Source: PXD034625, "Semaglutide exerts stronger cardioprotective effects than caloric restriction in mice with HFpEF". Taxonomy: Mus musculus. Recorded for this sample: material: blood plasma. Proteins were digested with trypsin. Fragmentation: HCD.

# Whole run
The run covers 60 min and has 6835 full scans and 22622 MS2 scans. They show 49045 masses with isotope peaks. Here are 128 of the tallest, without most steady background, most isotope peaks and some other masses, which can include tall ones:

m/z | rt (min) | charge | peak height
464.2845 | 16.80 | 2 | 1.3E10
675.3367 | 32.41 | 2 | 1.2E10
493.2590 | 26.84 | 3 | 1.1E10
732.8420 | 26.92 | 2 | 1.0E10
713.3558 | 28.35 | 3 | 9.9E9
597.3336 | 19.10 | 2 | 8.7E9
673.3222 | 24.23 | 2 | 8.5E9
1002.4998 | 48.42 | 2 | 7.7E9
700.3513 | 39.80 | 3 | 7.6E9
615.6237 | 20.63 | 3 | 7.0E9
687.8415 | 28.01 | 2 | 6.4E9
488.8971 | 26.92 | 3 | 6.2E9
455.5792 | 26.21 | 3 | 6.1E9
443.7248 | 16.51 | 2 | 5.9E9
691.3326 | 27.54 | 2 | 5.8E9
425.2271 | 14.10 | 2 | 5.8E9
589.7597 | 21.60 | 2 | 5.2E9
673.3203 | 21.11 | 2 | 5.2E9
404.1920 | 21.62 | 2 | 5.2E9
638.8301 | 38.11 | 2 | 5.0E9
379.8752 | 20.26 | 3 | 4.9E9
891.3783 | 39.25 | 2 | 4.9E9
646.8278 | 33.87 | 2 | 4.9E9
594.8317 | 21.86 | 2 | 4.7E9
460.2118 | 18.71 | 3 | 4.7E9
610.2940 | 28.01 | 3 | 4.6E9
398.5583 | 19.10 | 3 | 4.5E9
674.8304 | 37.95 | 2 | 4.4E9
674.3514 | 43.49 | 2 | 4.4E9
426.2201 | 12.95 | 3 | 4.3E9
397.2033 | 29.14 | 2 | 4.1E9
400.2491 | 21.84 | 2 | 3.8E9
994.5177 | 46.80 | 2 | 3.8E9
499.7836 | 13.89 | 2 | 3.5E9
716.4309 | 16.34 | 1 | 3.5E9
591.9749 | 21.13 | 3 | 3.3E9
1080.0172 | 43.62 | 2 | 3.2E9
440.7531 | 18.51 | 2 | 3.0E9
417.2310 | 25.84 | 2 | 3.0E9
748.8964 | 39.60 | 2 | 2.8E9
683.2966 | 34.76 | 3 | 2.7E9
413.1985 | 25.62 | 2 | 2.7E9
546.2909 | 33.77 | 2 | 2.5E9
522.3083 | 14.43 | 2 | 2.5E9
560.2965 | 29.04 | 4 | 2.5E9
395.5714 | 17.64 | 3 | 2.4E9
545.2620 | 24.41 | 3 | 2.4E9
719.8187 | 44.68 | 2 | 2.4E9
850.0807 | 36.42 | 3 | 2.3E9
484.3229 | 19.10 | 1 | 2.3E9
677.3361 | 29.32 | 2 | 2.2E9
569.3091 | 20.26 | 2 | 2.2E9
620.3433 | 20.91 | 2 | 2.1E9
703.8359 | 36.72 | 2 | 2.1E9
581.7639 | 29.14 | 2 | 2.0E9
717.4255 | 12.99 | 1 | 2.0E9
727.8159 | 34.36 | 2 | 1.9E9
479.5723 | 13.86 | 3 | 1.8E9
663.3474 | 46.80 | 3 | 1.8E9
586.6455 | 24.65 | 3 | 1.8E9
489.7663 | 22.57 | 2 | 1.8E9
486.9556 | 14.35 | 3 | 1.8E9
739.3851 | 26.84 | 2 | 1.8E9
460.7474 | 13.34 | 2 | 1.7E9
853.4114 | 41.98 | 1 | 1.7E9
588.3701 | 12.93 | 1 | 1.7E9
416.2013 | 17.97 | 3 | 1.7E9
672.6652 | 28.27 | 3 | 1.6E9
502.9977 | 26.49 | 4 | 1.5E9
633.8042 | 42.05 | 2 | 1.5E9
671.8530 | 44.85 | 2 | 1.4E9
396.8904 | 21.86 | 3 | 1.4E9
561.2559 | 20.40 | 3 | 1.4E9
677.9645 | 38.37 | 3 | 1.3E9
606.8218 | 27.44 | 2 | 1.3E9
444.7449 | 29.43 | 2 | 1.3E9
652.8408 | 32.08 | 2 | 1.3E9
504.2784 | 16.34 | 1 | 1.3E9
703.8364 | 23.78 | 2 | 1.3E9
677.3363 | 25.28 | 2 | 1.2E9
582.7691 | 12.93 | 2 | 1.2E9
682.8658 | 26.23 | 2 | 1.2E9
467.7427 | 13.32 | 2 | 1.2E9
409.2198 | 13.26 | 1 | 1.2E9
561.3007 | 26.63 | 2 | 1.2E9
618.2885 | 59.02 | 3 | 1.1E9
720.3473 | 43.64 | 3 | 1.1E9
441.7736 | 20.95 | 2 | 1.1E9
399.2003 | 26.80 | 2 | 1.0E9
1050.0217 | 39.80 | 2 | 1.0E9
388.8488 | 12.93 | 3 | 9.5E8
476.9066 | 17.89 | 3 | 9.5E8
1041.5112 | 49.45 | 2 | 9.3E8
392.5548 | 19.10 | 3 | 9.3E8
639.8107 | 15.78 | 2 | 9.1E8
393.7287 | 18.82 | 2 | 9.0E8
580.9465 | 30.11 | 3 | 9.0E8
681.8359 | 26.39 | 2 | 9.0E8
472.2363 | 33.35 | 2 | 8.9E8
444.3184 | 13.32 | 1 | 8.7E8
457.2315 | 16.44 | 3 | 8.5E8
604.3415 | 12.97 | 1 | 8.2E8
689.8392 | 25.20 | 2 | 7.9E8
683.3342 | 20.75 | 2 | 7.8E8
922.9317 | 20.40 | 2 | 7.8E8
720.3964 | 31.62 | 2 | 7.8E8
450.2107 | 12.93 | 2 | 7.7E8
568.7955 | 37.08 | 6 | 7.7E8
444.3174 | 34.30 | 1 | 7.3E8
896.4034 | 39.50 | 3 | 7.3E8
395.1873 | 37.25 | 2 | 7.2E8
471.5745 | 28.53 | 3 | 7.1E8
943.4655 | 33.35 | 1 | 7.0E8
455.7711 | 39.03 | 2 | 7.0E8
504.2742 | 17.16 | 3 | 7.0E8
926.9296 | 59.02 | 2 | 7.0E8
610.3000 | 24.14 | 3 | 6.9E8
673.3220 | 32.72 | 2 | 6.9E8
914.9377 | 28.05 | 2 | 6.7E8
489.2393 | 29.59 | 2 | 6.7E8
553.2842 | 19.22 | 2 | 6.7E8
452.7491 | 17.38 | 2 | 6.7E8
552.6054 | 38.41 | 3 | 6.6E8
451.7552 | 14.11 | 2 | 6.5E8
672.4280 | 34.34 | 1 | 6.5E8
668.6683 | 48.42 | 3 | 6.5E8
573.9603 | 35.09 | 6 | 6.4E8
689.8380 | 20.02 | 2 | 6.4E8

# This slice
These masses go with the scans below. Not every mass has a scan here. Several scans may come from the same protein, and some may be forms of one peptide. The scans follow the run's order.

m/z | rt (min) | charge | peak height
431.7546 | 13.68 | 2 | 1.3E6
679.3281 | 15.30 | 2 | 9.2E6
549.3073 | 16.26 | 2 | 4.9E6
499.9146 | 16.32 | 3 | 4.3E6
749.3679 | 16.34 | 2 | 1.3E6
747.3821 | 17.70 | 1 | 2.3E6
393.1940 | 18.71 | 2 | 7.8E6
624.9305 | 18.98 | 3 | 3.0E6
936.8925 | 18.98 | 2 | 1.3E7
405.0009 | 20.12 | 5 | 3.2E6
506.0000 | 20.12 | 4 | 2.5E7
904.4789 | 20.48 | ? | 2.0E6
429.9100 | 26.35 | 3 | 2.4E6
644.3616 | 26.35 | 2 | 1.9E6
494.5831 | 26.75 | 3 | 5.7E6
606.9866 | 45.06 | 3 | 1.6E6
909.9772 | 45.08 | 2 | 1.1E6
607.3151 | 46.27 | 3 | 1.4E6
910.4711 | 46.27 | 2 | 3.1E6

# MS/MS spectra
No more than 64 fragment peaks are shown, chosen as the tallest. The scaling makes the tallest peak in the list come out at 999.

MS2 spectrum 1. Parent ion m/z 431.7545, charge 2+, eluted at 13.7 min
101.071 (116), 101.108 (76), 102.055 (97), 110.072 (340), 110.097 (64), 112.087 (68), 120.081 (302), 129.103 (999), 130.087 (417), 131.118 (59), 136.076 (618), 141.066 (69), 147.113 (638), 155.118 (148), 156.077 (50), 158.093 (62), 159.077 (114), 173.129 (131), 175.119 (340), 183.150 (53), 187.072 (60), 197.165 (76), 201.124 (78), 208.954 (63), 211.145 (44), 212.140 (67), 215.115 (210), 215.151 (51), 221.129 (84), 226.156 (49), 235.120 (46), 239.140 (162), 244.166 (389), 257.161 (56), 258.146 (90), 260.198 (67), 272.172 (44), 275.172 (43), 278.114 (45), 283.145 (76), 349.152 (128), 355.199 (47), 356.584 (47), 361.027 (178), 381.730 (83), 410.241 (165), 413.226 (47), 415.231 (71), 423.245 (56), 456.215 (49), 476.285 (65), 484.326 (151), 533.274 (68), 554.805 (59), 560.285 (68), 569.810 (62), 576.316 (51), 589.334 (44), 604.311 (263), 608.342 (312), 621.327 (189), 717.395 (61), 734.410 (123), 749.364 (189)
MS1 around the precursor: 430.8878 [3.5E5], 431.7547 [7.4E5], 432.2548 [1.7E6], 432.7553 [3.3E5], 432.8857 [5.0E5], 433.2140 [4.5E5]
Putative IDs:
* KITFEPK [very likely]
From: Plasma protease C1 inhibitor (Serping1, P97290)
Assigned peaks:
ion	m/z
y1	147.113
y2	244.166
y5	621.327
y6	734.410
y1-H2O	129.103
y1-NH3	130.087
y2-H2O	226.156
y3-H2O	355.199
y6-NH3	717.395
a1	101.108
prec-NH3^2	423.245
Imm-E	102.055
Imm-F	120.081

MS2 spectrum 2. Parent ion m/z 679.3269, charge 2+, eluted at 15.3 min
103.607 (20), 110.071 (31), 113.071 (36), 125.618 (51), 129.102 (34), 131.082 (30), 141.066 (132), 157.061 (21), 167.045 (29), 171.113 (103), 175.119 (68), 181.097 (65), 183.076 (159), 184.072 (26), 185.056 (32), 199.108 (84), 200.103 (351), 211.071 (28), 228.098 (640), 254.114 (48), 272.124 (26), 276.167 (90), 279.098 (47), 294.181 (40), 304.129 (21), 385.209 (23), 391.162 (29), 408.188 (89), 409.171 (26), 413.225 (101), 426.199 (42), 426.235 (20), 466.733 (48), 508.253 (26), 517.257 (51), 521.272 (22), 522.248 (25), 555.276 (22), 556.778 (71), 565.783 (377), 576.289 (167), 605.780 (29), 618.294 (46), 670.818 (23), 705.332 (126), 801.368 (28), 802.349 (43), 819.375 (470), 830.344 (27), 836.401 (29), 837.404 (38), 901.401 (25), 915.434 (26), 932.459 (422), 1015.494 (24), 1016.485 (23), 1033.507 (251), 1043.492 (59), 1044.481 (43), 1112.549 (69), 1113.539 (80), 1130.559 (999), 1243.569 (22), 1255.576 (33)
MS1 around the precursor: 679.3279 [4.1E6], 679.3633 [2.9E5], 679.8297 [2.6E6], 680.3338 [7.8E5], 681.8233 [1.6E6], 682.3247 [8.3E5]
Putative IDs:
* (+26)-SNPTLNEYHTR [toss-up]
From: Apolipoprotein A-I (Apoa1, Q00623), if the peptide is right
Assigned peaks:
ion	m/z
y1	175.119
y2	276.167
y3	413.225
y4	576.289
y5	705.332
y6	819.375
y7	932.459
y7^2	466.733
y8	1033.507
y8^2	517.257
y9	1130.559
y9^2	565.783
b2	228.098
b4	426.199
y6-H2O	801.368
y6-NH3	802.349
y7-NH3	915.434
y8-H2O	1015.494
y8-NH3	1016.485
y8-H2O^2	508.253
y9-H2O	1112.549
y9-NH3	1113.539
y9-H2O^2	556.778
b2-NH3	211.071
b4-H2O	408.188
b4-NH3	409.171
b5-H2O	521.272
a2	200.103
prec-NH3^2	670.818
internal PT-CO	171.113
internal PT-H2O	181.097
internal PT	199.108
internal NPTL	426.235
internal PTLNE	555.276
Imm-H	110.071

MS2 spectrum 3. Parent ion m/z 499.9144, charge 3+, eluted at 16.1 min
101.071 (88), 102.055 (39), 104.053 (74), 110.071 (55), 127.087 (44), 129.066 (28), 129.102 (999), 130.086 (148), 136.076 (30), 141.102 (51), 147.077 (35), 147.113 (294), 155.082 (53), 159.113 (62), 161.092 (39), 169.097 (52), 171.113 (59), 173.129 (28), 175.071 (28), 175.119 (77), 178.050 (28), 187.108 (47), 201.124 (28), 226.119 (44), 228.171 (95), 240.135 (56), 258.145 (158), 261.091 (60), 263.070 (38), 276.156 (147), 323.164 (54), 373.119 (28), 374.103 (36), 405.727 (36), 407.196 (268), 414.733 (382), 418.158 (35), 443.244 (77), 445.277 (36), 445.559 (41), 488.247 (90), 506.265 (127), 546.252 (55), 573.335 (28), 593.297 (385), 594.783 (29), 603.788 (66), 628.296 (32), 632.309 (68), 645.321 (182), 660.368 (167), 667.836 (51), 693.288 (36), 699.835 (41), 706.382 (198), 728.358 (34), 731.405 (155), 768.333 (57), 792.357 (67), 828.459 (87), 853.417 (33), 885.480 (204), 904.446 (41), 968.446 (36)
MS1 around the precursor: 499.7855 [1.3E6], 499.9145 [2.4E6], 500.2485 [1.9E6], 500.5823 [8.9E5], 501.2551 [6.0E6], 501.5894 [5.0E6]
Putative IDs:
* VKSSQDM(ox)LSVMEK [near certain]
From: Plasma protease C1 inhibitor (Serping1, P97290)
Assigned peaks:
ion	m/z
y1	147.113
y2	276.156
y3	407.196
y4	506.265
y5	593.297
y6	706.382
y7	853.417
y8	968.446
y12^2	699.835
b2	228.171
b6	645.321
b6^2	323.164
b7	792.357
y1-H2O	129.102
y1-NH3	130.086
y2-H2O	258.145
y8-CH4SO	904.446
y12-CH4SO^2	667.836
b6-NH3	628.296
b7-CH4SO	728.358
internal SSQD	418.158
Imm-Q	101.071
Imm-E	102.055
Imm-M	104.053
Probable co-eluting peptide: IGPASQGLQK (2+), giving b2 171.113, y4 445.277, y5 573.335, y6 660.368, y7 731.405, y8 828.459, y9 885.480

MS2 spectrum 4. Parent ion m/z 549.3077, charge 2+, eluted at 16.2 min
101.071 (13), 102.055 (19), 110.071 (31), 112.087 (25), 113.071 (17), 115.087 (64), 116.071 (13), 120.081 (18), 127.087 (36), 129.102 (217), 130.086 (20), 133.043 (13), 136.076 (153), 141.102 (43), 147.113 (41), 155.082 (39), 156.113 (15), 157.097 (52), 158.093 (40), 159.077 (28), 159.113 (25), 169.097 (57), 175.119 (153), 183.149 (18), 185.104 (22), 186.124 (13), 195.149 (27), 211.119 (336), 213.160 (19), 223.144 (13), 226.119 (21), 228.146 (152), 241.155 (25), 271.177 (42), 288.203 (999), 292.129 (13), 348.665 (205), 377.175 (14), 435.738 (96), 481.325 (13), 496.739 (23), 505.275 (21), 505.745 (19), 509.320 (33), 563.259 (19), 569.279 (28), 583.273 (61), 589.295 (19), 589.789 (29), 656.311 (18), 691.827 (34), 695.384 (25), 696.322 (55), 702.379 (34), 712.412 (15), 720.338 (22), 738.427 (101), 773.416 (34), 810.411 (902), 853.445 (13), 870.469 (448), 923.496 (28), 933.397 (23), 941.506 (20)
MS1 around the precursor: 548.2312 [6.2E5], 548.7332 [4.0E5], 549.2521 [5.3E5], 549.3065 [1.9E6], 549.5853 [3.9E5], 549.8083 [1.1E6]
Putative IDs:
* ARPALE(cam)DLR [very likely]
From: Apolipoprotein A-I (Apoa1, Q00623)
Assigned peaks:
ion	m/z
y1	175.119
y2	288.203
y4	589.295
y5	702.379
y6	773.416
y7	870.469
y7^2	435.738
b2	228.146
b5	509.320
b6	695.384
b7	810.411
b8	923.496
y1-NH3	158.093
y2-NH3	271.177
y7-NH3	853.445
y8-NH3^2	505.275
b2-NH3	211.119
a5	481.325
internal PA-CO	141.102
internal PA	169.097
internal PALE(cam)D	583.273
Imm-R-NH3	112.087

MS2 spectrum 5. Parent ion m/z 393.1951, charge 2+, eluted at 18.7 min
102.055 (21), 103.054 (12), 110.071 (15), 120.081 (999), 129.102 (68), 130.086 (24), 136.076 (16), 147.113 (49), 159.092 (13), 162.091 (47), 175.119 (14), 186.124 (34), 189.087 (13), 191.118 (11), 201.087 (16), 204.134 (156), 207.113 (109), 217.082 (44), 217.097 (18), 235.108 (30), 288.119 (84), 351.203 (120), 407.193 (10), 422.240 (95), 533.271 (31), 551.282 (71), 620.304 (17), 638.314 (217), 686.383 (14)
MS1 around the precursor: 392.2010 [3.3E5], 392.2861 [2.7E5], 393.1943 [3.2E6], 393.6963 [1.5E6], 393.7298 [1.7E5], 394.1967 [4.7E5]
Putative IDs:
* FSEAFGK [near certain]
From: Apolipoprotein C-I (Apoc1, P34928)
Assigned peaks:
ion	m/z
y1	147.113
y2	204.134
y3	351.203
y4	422.240
y5	551.282
y6	638.314
b2	235.108
y1-H2O	129.102
y1-NH3	130.086
y2-H2O	186.124
y5-H2O	533.271
y6-H2O	620.304
b2-H2O	217.097
a2	207.113
internal SE-CO	189.087
internal EA	201.087
internal SE	217.082
internal SEA	288.119
Imm-E	102.055
Imm-F	120.081

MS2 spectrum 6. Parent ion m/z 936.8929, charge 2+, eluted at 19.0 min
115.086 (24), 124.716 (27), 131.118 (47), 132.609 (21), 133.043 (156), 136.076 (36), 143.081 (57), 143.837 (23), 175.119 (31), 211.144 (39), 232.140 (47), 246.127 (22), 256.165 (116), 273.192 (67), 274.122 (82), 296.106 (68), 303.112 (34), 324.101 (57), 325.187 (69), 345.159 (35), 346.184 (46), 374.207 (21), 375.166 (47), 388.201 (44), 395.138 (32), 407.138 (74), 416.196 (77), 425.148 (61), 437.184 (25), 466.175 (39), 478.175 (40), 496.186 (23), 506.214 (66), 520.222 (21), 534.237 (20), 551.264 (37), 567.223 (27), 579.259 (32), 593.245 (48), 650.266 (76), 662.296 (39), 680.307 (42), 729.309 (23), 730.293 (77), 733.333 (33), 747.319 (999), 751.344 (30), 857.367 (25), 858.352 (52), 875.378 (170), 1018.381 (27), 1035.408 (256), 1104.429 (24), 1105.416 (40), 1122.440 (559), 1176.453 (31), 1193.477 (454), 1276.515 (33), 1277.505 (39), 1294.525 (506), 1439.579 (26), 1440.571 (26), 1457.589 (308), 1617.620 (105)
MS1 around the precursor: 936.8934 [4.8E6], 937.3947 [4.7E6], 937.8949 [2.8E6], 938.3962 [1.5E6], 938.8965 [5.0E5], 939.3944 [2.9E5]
Putative IDs:
* AALC(cam)YTASC(cam)QPGSC(cam)NGR [near certain]
From: L-selectin (Sell, P18337)
Assigned peaks:
ion	m/z
y1	175.119
y2	232.140
y3	346.184
y4	506.214
y5	593.245
y6	650.266
y7	747.319
y8	875.378
y9	1035.408
y10	1122.440
y11	1193.477
y12	1294.525
y13	1457.589
y14	1617.620
b2	143.081
b3	256.165
b4	416.196
b5	579.259
b6	680.307
b7	751.344
y7-NH3	730.293
y8-H2O	857.367
y8-NH3	858.352
y9-NH3	1018.381
y10-H2O	1104.429
y10-NH3	1105.416
y11-NH3	1176.453
y12-H2O	1276.515
y12-NH3	1277.505
y13-H2O	1439.579
y13-NH3	1440.571
b6-H2O	662.296
b7-H2O	733.333
a2	115.086
a4	388.201
a5	551.264
internal LC(cam)-CO	246.127
internal LC(cam)	274.122
internal C(cam)Y-CO	296.106
internal C(cam)Y	324.101
internal ALC(cam)	345.159
internal C(cam)YT-H2O	407.138
internal C(cam)YT	425.148
internal LC(cam)Y	437.184
internal C(cam)YTA	496.186
Imm-C(cam)	133.043
Imm-Y	136.076

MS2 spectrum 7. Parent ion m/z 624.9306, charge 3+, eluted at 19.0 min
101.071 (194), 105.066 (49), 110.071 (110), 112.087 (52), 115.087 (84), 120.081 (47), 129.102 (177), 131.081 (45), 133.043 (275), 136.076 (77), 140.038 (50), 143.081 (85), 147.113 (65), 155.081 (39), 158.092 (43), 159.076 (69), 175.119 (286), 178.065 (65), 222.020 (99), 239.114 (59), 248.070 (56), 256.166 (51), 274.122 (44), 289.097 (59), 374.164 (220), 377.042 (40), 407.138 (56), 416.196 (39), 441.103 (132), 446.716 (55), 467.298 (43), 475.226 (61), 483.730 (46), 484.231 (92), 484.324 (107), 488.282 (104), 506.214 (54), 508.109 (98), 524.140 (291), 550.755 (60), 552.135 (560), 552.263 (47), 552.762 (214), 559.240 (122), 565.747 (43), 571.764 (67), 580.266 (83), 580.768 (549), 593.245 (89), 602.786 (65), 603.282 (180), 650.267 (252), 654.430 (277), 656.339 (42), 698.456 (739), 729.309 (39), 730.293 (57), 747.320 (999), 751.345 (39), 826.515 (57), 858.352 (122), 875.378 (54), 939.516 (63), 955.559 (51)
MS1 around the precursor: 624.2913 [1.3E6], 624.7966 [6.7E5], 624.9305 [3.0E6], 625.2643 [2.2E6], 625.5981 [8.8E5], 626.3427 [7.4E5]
Same neutral mass as scan 6, at another charge and at about the same time. Shared peaks include scan 6's b4, b7, y1, y4, y5, y6, y7 and y8.
Putative IDs:
* AALC(cam)YTASC(cam)QPGSC(cam)NGR [near certain]
From: L-selectin (Sell, P18337)
Assigned peaks:
ion	m/z
y1	175.119
y4	506.214
y5	593.245
y6	650.267
y7	747.320
y7^2	374.164
y8	875.378
b2	143.081
b3	256.166
b4	416.196
b7	751.345
y1-NH3	158.092
y7-NH3	730.293
y8-NH3	858.352
a2	115.087
Imm-Q	101.071
Imm-R-NH3	112.087
Imm-C(cam)	133.043
Imm-Y	136.076

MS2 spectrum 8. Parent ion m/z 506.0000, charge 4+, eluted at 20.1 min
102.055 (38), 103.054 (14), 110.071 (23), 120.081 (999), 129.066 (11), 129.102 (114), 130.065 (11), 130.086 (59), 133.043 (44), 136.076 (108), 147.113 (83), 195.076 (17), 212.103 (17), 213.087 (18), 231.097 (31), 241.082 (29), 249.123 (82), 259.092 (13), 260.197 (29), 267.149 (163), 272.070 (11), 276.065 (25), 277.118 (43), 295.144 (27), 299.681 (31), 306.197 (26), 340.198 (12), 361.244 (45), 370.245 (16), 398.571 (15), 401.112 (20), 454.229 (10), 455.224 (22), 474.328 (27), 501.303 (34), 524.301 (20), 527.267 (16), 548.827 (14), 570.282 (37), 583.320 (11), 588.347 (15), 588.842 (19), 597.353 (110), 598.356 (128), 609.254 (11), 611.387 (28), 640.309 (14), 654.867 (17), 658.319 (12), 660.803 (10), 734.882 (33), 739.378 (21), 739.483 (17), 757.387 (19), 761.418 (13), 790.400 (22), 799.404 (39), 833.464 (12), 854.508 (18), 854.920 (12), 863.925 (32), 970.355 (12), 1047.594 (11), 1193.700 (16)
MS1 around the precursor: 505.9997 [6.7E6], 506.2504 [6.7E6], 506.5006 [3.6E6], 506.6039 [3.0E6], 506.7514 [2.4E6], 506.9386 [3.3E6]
Putative IDs:
* FFEEC(cam)DPNKDKHITLK [near certain]
From: SPARC-like protein 1 (Sparcl1, P70663)
Assigned peaks:
ion	m/z
y1	147.113
y2	260.197
y3	361.244
y4	474.328
y5	611.387
y5^2	306.197
y6	739.483
y6^2	370.245
y7	854.508
y9^2	548.827
y10	1193.700
y10^2	597.353
y10^3	398.571
y11^2	654.867
y12^2	734.882
y13^2	799.404
y14^2	863.925
b2	295.144
y1-H2O	129.102
y1-NH3	130.086
y10-H2O^2	588.347
y10-NH3^2	588.842
y13-H2O^2	790.400
y14-H2O^2	854.920
a2	267.149
internal PN	212.103
internal DP	213.087
internal EE-CO	231.097
internal EE-H2O	241.082
internal FE-CO	249.123
internal EE	259.092
internal C(cam)D	276.065
internal FE	277.118
internal PNK	340.198
internal DPNK	455.224
internal PNKDK	583.320
Imm-E	102.055
Imm-H	110.071
Imm-F	120.081
Imm-C(cam)	133.043
Probable co-eluting peptide: EDKVWVYPPEKK (3+), giving y4 501.303, y5 598.356, b5 658.319, b6 757.387, y6 761.418

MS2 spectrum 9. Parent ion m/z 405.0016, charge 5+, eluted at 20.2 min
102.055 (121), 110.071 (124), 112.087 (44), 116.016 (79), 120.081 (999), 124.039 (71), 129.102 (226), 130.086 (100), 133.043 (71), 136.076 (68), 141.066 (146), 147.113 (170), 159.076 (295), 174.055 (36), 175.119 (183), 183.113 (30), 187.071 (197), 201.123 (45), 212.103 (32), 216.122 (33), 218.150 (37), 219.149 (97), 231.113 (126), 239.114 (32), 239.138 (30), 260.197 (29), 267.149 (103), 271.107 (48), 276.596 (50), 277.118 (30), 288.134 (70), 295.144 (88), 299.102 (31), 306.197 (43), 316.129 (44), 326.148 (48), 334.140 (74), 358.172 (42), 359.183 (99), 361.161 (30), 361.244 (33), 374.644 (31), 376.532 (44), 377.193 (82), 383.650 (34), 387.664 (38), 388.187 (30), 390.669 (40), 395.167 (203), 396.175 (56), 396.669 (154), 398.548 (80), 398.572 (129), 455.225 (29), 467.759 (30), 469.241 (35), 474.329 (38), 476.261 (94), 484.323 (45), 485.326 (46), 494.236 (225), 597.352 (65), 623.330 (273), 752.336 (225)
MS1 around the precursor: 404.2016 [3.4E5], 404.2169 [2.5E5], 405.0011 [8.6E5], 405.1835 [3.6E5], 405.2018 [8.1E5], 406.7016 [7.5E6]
The same neutral mass as scan 8, at another charge and at about the same time. Shared peaks include that scan's b2, y1, y2, y3, y4, y5^2, y10^2 and y10^3.
Putative IDs:
* FFEEC(cam)DPNKDKHITLK [very likely]
From: SPARC-like protein 1 (Sparcl1, P70663)
Assigned peaks:
ion	m/z
y1	147.113
y2	260.197
y3	361.244
y4	474.329
y5^2	306.197
y10^2	597.352
y10^3	398.572
b2	295.144
y1-H2O	129.102
y1-NH3	130.086
a2	267.149
internal NKD	358.172
internal DPNK	455.225
Imm-E	102.055
Imm-H	110.071
Imm-F	120.081
Imm-C(cam)	133.043

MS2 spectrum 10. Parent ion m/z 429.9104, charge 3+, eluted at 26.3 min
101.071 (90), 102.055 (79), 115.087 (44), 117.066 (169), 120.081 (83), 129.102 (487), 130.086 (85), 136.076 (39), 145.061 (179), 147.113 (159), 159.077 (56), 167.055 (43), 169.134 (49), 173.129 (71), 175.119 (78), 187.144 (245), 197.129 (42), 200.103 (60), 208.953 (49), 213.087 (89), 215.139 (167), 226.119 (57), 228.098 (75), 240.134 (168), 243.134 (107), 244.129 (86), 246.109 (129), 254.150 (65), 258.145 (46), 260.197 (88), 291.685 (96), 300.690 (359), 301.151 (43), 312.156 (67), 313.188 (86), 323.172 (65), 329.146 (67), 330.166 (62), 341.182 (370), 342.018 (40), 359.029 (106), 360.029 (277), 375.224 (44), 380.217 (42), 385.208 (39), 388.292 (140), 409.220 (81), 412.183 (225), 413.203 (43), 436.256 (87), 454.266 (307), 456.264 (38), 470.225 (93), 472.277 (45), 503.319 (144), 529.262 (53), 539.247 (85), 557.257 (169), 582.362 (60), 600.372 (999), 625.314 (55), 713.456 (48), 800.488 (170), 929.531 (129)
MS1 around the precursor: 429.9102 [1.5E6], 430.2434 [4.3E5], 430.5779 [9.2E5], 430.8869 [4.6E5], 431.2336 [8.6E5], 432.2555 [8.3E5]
Putative IDs:
* SGTLESIPDKLK [near certain]
From: Apolipoprotein C-I (Apoc1, P34928)
Assigned peaks:
ion	m/z
y1	147.113
y2	260.197
y3	388.292
y4	503.319
y5	600.372
y5^2	300.690
y6	713.456
y7	800.488
y8	929.531
b2	145.061
b3	246.109
y1-H2O	129.102
y1-NH3	130.086
y5-H2O	582.362
y5-H2O^2	291.685
y8-H2O^2	456.264
b3-H2O	228.098
b4-H2O	341.182
b5-H2O	470.225
b6-H2O	557.257
a2	117.066
internal GT	159.077
internal TL-CO	187.144
internal TL-H2O	197.129
internal PD	213.087
internal TL	215.139
internal LE	243.134
internal DK	244.129
internal LES-H2O	312.156
internal LES	330.166
internal SIPD	413.203
internal IPDK	454.266
Imm-E	102.055

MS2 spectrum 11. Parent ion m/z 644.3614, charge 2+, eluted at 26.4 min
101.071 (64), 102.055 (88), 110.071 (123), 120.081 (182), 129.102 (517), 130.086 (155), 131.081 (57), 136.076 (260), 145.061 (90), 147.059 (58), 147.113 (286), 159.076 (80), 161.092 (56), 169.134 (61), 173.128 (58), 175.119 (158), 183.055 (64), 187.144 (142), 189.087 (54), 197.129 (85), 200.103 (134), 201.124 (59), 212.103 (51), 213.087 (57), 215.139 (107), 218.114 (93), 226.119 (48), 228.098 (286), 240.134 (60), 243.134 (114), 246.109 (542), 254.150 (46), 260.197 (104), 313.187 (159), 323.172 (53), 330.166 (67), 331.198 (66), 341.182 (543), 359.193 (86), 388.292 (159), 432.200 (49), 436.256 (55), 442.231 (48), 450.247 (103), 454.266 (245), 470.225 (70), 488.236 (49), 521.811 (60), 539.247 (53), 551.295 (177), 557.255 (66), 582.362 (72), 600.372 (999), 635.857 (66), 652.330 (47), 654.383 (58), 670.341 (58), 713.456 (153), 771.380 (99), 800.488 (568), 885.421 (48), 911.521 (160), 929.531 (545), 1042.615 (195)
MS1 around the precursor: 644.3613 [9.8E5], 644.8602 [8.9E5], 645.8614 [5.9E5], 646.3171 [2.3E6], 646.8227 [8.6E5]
The same neutral mass as scan 10, in a different charge state and at about the same time. Recurring here: scan 10's b3, y1, y2, y3, y5, y6, y7 and y8.
Putative IDs:
* SGTLESIPDKLK [near certain]
From: Apolipoprotein C-I (Apoc1, P34928)
Assigned peaks:
ion	m/z
y1	147.113
y2	260.197
y3	388.292
y5	600.372
y6	713.456
y7	800.488
y8	929.531
y9	1042.615
y9^2	521.811
b2	145.061
b3	246.109
b4	359.193
b5	488.236
y1-H2O	129.102
y1-NH3	130.086
y5-H2O	582.362
y8-H2O	911.521
b3-H2O	228.098
b4-H2O	341.182
b5-H2O	470.225
b6-H2O	557.255
b7-H2O	670.341
a3	218.114
a4	331.198
internal GT-CO	131.081
internal GT	159.076
internal SI-CO	173.128
internal TL-CO	187.144
internal TL-H2O	197.129
internal SI	201.124
internal PD	213.087
internal TL	215.139
internal LE	243.134
internal LES	330.166
internal IPDK	454.266
Imm-E	102.055

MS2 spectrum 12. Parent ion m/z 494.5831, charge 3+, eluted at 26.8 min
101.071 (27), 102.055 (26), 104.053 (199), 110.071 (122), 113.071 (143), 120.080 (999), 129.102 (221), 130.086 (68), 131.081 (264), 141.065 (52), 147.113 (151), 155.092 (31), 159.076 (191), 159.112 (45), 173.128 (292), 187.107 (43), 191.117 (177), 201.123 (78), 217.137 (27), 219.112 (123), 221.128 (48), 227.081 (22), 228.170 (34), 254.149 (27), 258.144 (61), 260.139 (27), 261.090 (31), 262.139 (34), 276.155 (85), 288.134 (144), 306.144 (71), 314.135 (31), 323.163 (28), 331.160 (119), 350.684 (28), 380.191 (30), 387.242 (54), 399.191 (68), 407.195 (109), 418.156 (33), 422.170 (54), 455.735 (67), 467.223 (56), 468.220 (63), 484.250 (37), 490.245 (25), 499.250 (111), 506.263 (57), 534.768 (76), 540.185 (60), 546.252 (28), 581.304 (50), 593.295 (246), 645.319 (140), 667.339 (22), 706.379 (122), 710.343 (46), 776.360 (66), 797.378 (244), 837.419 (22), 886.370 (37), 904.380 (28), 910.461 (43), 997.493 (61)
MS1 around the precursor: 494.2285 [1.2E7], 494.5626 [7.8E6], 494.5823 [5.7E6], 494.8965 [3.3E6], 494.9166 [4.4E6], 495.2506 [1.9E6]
Relative to scan 3, this peptide measures about 15.99 Da lighter. Shared peaks include that scan's b6, b6^2, y1, y2, y3, y4, y5 and y6. Moved by the same mass: scan 3's b7 to 776.360, y7 to 837.419.
Putative IDs:
* VKSSQDMLSVMEK [near certain]
From: Plasma protease C1 inhibitor (Serping1, P97290)
Assigned peaks:
ion	m/z
y1	147.113
y2	276.155
y3	407.195
y4	506.263
y5	593.295
y6	706.379
y7	837.419
b2	228.170
b6	645.319
b6^2	323.163
b7	776.360
y1-H2O	129.102
y1-NH3	130.086
y2-H2O	258.144
internal SSQD	418.156
Imm-Q	101.071
Imm-E	102.055
Imm-M	104.053

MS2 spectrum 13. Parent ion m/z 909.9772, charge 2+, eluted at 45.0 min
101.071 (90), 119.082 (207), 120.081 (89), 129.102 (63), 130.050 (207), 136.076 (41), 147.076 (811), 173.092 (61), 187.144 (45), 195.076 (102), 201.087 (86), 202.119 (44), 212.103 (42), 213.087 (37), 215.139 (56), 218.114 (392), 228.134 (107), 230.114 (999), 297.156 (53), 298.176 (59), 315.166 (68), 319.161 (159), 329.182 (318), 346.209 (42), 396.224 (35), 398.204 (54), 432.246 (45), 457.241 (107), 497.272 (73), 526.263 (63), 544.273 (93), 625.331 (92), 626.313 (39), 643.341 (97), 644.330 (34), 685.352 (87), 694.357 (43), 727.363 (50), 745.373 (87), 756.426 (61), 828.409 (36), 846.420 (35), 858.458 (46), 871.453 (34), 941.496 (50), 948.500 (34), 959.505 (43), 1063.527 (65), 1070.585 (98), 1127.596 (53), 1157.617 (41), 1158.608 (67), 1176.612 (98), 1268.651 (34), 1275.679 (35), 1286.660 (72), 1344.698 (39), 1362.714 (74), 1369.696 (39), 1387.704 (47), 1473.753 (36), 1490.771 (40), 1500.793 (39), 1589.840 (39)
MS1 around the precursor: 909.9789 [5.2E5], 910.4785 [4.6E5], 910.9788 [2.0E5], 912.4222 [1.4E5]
Putative IDs:
* TQVQSVIDKASETLTAQ [near certain]
From: Apolipoprotein A-I (Apoa1, Q00623)
Assigned peaks:
ion	m/z
y1	147.076
y2	218.114
y3	319.161
y4	432.246
y9	948.500
y10	1063.527
y11	1176.612
y12	1275.679
y13	1362.714
y14	1490.771
y15	1589.840
b2	230.114
b3	329.182
b4	457.241
b5	544.273
b6	643.341
b7	756.426
b8	871.453
b10	1070.585
b11	1157.617
b12	1286.660
b13	1387.704
b13^2	694.357
b14	1500.793
y1-NH3	130.050
y2-NH3	201.087
y6-H2O	644.330
y11-H2O	1158.608
y13-H2O	1344.698
y14-NH3	1473.753
b2-H2O	212.103
b2-NH3	213.087
b5-H2O	526.263
b6-H2O	625.331
b6-NH3	626.313
b12-H2O	1268.651
b13-H2O	1369.696
b13-H2O^2	685.352
a2	202.119
internal TA	173.092
internal TL-CO	187.144
internal TL	215.139
internal QV	228.134
internal VQS-H2O	297.156
internal VQS	315.166
Imm-Q	101.071

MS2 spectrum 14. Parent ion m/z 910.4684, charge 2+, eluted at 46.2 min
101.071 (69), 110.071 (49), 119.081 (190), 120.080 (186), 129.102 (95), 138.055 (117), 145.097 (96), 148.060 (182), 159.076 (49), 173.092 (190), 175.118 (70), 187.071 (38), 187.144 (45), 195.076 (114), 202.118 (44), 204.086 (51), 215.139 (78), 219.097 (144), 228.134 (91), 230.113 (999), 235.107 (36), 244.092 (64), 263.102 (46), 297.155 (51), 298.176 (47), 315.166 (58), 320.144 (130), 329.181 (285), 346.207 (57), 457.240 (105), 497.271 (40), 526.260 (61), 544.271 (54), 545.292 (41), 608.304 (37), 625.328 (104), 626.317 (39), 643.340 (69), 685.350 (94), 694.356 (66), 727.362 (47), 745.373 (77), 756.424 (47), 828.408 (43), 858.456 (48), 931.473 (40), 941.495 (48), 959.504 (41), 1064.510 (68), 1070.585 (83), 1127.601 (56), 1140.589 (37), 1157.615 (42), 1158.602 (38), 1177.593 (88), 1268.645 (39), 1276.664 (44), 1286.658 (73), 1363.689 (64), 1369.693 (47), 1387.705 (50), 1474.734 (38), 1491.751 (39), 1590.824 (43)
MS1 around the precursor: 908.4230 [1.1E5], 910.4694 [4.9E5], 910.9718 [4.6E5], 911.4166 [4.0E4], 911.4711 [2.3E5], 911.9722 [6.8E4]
Against scan 13, the neutral mass is about 0.98 Da heavier. Recurring here: that scan's b5, b6, b7, b10, b11, b12, b13 and b13^2. Moved by the same mass: that scan's y1 to 148.060, y2 to 219.097, y3 to 320.144, y10 to 1064.510, y11 to 1177.593.
Putative IDs:
* TQVQSVIDKASETLTAQ(deam) [near certain]
From: Apolipoprotein A-I (Apoa1, Q00623)
Assigned peaks:
ion	m/z
y1	148.060
y2	219.097
y3	320.144
y10	1064.510
y11	1177.593
y12	1276.664
y13	1363.689
y14	1491.751
y15	1590.824
b2	230.113
b3	329.181
b4	457.240
b5	544.271
b6	643.340
b7	756.424
b10	1070.585
b11	1157.615
b12	1286.658
b13	1387.705
b13^2	694.356
y9-H2O	931.473
y14-NH3	1474.734
b5-H2O	526.260
b6-H2O	625.328
b6-NH3	626.317
b11-NH3	1140.589
b12-H2O	1268.645
b13-H2O	1369.693
b13-H2O^2	685.350
a2	202.118
internal TA-CO	145.097
internal AS	159.076
internal TA	173.092
internal TL-CO	187.144
internal TL	215.139
internal QV	228.134
internal VQS-H2O	297.155
internal VQS	315.166
Imm-Q	101.071

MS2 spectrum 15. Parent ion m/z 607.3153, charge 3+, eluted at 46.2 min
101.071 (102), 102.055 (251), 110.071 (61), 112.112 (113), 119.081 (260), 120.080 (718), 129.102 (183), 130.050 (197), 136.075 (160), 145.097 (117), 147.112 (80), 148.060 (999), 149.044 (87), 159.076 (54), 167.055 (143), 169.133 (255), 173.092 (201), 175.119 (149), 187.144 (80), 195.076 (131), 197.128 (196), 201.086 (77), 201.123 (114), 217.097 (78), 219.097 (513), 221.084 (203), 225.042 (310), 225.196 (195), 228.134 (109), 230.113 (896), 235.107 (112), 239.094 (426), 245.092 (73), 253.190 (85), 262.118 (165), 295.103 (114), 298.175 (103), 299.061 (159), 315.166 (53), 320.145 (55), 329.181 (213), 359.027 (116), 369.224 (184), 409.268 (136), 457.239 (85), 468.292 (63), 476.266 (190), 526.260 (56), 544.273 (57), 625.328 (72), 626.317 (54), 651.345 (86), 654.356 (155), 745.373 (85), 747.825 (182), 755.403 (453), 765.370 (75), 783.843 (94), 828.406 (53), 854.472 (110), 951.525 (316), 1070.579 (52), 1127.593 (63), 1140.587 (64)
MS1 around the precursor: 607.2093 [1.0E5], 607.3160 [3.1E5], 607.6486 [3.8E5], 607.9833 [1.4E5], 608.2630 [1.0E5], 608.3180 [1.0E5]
The same neutral mass as scan 14, at another charge and at about the same time. The peaks in common include scan 14's b2, b3, b4, b5, b10, y1, y2 and y3.
Putative IDs:
* TQVQSVIDKASETLTAQ(deam) [near certain]
From: Apolipoprotein A-I (Apoa1, Q00623)
Assigned peaks:
ion	m/z
y1	148.060
y2	219.097
y3	320.145
b2	230.113
b3	329.181
b4	457.239
b5	544.273
b10	1070.579
y1-H2O	130.050
y2-H2O	201.086
b5-H2O	526.260
b6-H2O	625.328
b6-NH3	626.317
b11-NH3	1140.587
internal VQS	315.166
Imm-Q	101.071
Imm-E	102.055

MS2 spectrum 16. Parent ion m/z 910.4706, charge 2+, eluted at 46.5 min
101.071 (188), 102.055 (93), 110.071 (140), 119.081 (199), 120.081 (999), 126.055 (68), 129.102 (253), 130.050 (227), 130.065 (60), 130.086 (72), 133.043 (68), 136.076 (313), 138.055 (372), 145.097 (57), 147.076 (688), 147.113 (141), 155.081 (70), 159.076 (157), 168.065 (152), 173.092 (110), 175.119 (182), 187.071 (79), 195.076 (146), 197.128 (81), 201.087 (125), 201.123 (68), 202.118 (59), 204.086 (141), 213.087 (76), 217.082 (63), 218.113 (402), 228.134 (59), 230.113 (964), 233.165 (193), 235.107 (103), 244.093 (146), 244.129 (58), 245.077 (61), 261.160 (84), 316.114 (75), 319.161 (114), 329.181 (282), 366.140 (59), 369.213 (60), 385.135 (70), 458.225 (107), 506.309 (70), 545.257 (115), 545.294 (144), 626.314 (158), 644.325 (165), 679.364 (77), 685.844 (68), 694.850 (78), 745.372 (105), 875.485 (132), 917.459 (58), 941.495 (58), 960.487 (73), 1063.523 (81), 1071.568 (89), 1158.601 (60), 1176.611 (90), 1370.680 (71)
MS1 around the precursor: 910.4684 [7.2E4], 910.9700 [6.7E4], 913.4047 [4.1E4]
Relative to scan 13, this peptide measures about 0.99 Da heavier. Recurring here: that scan's b2, b3, y1, y2, y3, y10 and y11. Shifted by that mass: that scan's b4 to 458.225, b5 to 545.257, b6 to 644.325, b10 to 1071.568, b11 to 1158.601.
Putative IDs:
* TQVQ(deam)SVIDKASETLTAQ [near certain]
From: Apolipoprotein A-I (Apoa1, Q00623)
Assigned peaks:
ion	m/z
y1	147.076
y2	218.113
y3	319.161
y10	1063.523
y11	1176.611
b2	230.113
b3	329.181
b4	458.225
b5	545.257
b6	644.325
b10	1071.568
b11	1158.601
b13^2	694.850
y1-NH3	130.050
y2-NH3	201.087
b2-NH3	213.087
b6-H2O	626.314
b13-H2O	1370.680
b13-H2O^2	685.844
a2	202.118
internal TA-CO	145.097
internal TA-H2O	155.081
internal AS	159.076
internal TA	173.092
internal Q(deam)S	217.082
internal QV	228.134
internal DK	244.129
Imm-Q	101.071
Imm-E	102.055

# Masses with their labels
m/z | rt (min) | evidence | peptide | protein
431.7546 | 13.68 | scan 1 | KITFEPK | Serping1
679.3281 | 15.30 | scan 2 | (+26)-SNPTLNEYHTR (only a guess) | Apoa1, if the peptide is right
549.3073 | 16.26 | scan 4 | ARPALE(cam)DLR | Apoa1
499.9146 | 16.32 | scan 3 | VKSSQDM(ox)LSVMEK | Serping1
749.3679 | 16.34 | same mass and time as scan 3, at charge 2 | VKSSQDM(ox)LSVMEK | Serping1
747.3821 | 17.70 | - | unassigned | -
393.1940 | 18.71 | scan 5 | FSEAFGK | Apoc1
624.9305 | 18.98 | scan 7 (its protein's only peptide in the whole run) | AALC(cam)YTASC(cam)QPGSC(cam)NGR | Sell (rests on one peptide)
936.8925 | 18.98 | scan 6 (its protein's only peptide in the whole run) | AALC(cam)YTASC(cam)QPGSC(cam)NGR | Sell (rests on one peptide)
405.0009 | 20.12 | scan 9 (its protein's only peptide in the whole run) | FFEEC(cam)DPNKDKHITLK | Sparcl1 (rests on one peptide)
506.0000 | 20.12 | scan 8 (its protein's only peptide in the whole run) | FFEEC(cam)DPNKDKHITLK | Sparcl1 (rests on one peptide)
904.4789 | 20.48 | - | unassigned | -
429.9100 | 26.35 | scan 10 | SGTLESIPDKLK | Apoc1
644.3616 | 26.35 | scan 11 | SGTLESIPDKLK | Apoc1
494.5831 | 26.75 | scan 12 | VKSSQDMLSVMEK | Serping1
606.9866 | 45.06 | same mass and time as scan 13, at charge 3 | TQVQSVIDKASETLTAQ | Apoa1
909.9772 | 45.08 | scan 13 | TQVQSVIDKASETLTAQ | Apoa1
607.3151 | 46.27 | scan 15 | TQVQSVIDKASETLTAQ(deam) | Apoa1
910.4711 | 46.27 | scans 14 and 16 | TQVQ(deam)SVIDKASETLTAQ | Apoa1

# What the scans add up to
- Scans 1, 3 and 12: 2 peptides of Plasma protease C1 inhibitor (Serping1, P97290). These scans cover residues 305-311 and 407-419 of its 504 residues.
- Scans 4, 13, 14, 15 and 16: 2 peptides of Apolipoprotein A-I (Apoa1, Q00623). These scans cover residues 228-236 and 248-264 of its 264 residues. Scan 2 may belong here too.
- Scans 5, 10 and 11: 2 peptides of Apolipoprotein C-I (Apoc1, P34928). These scans cover residues 31-42 and 72-78 of its 88 residues.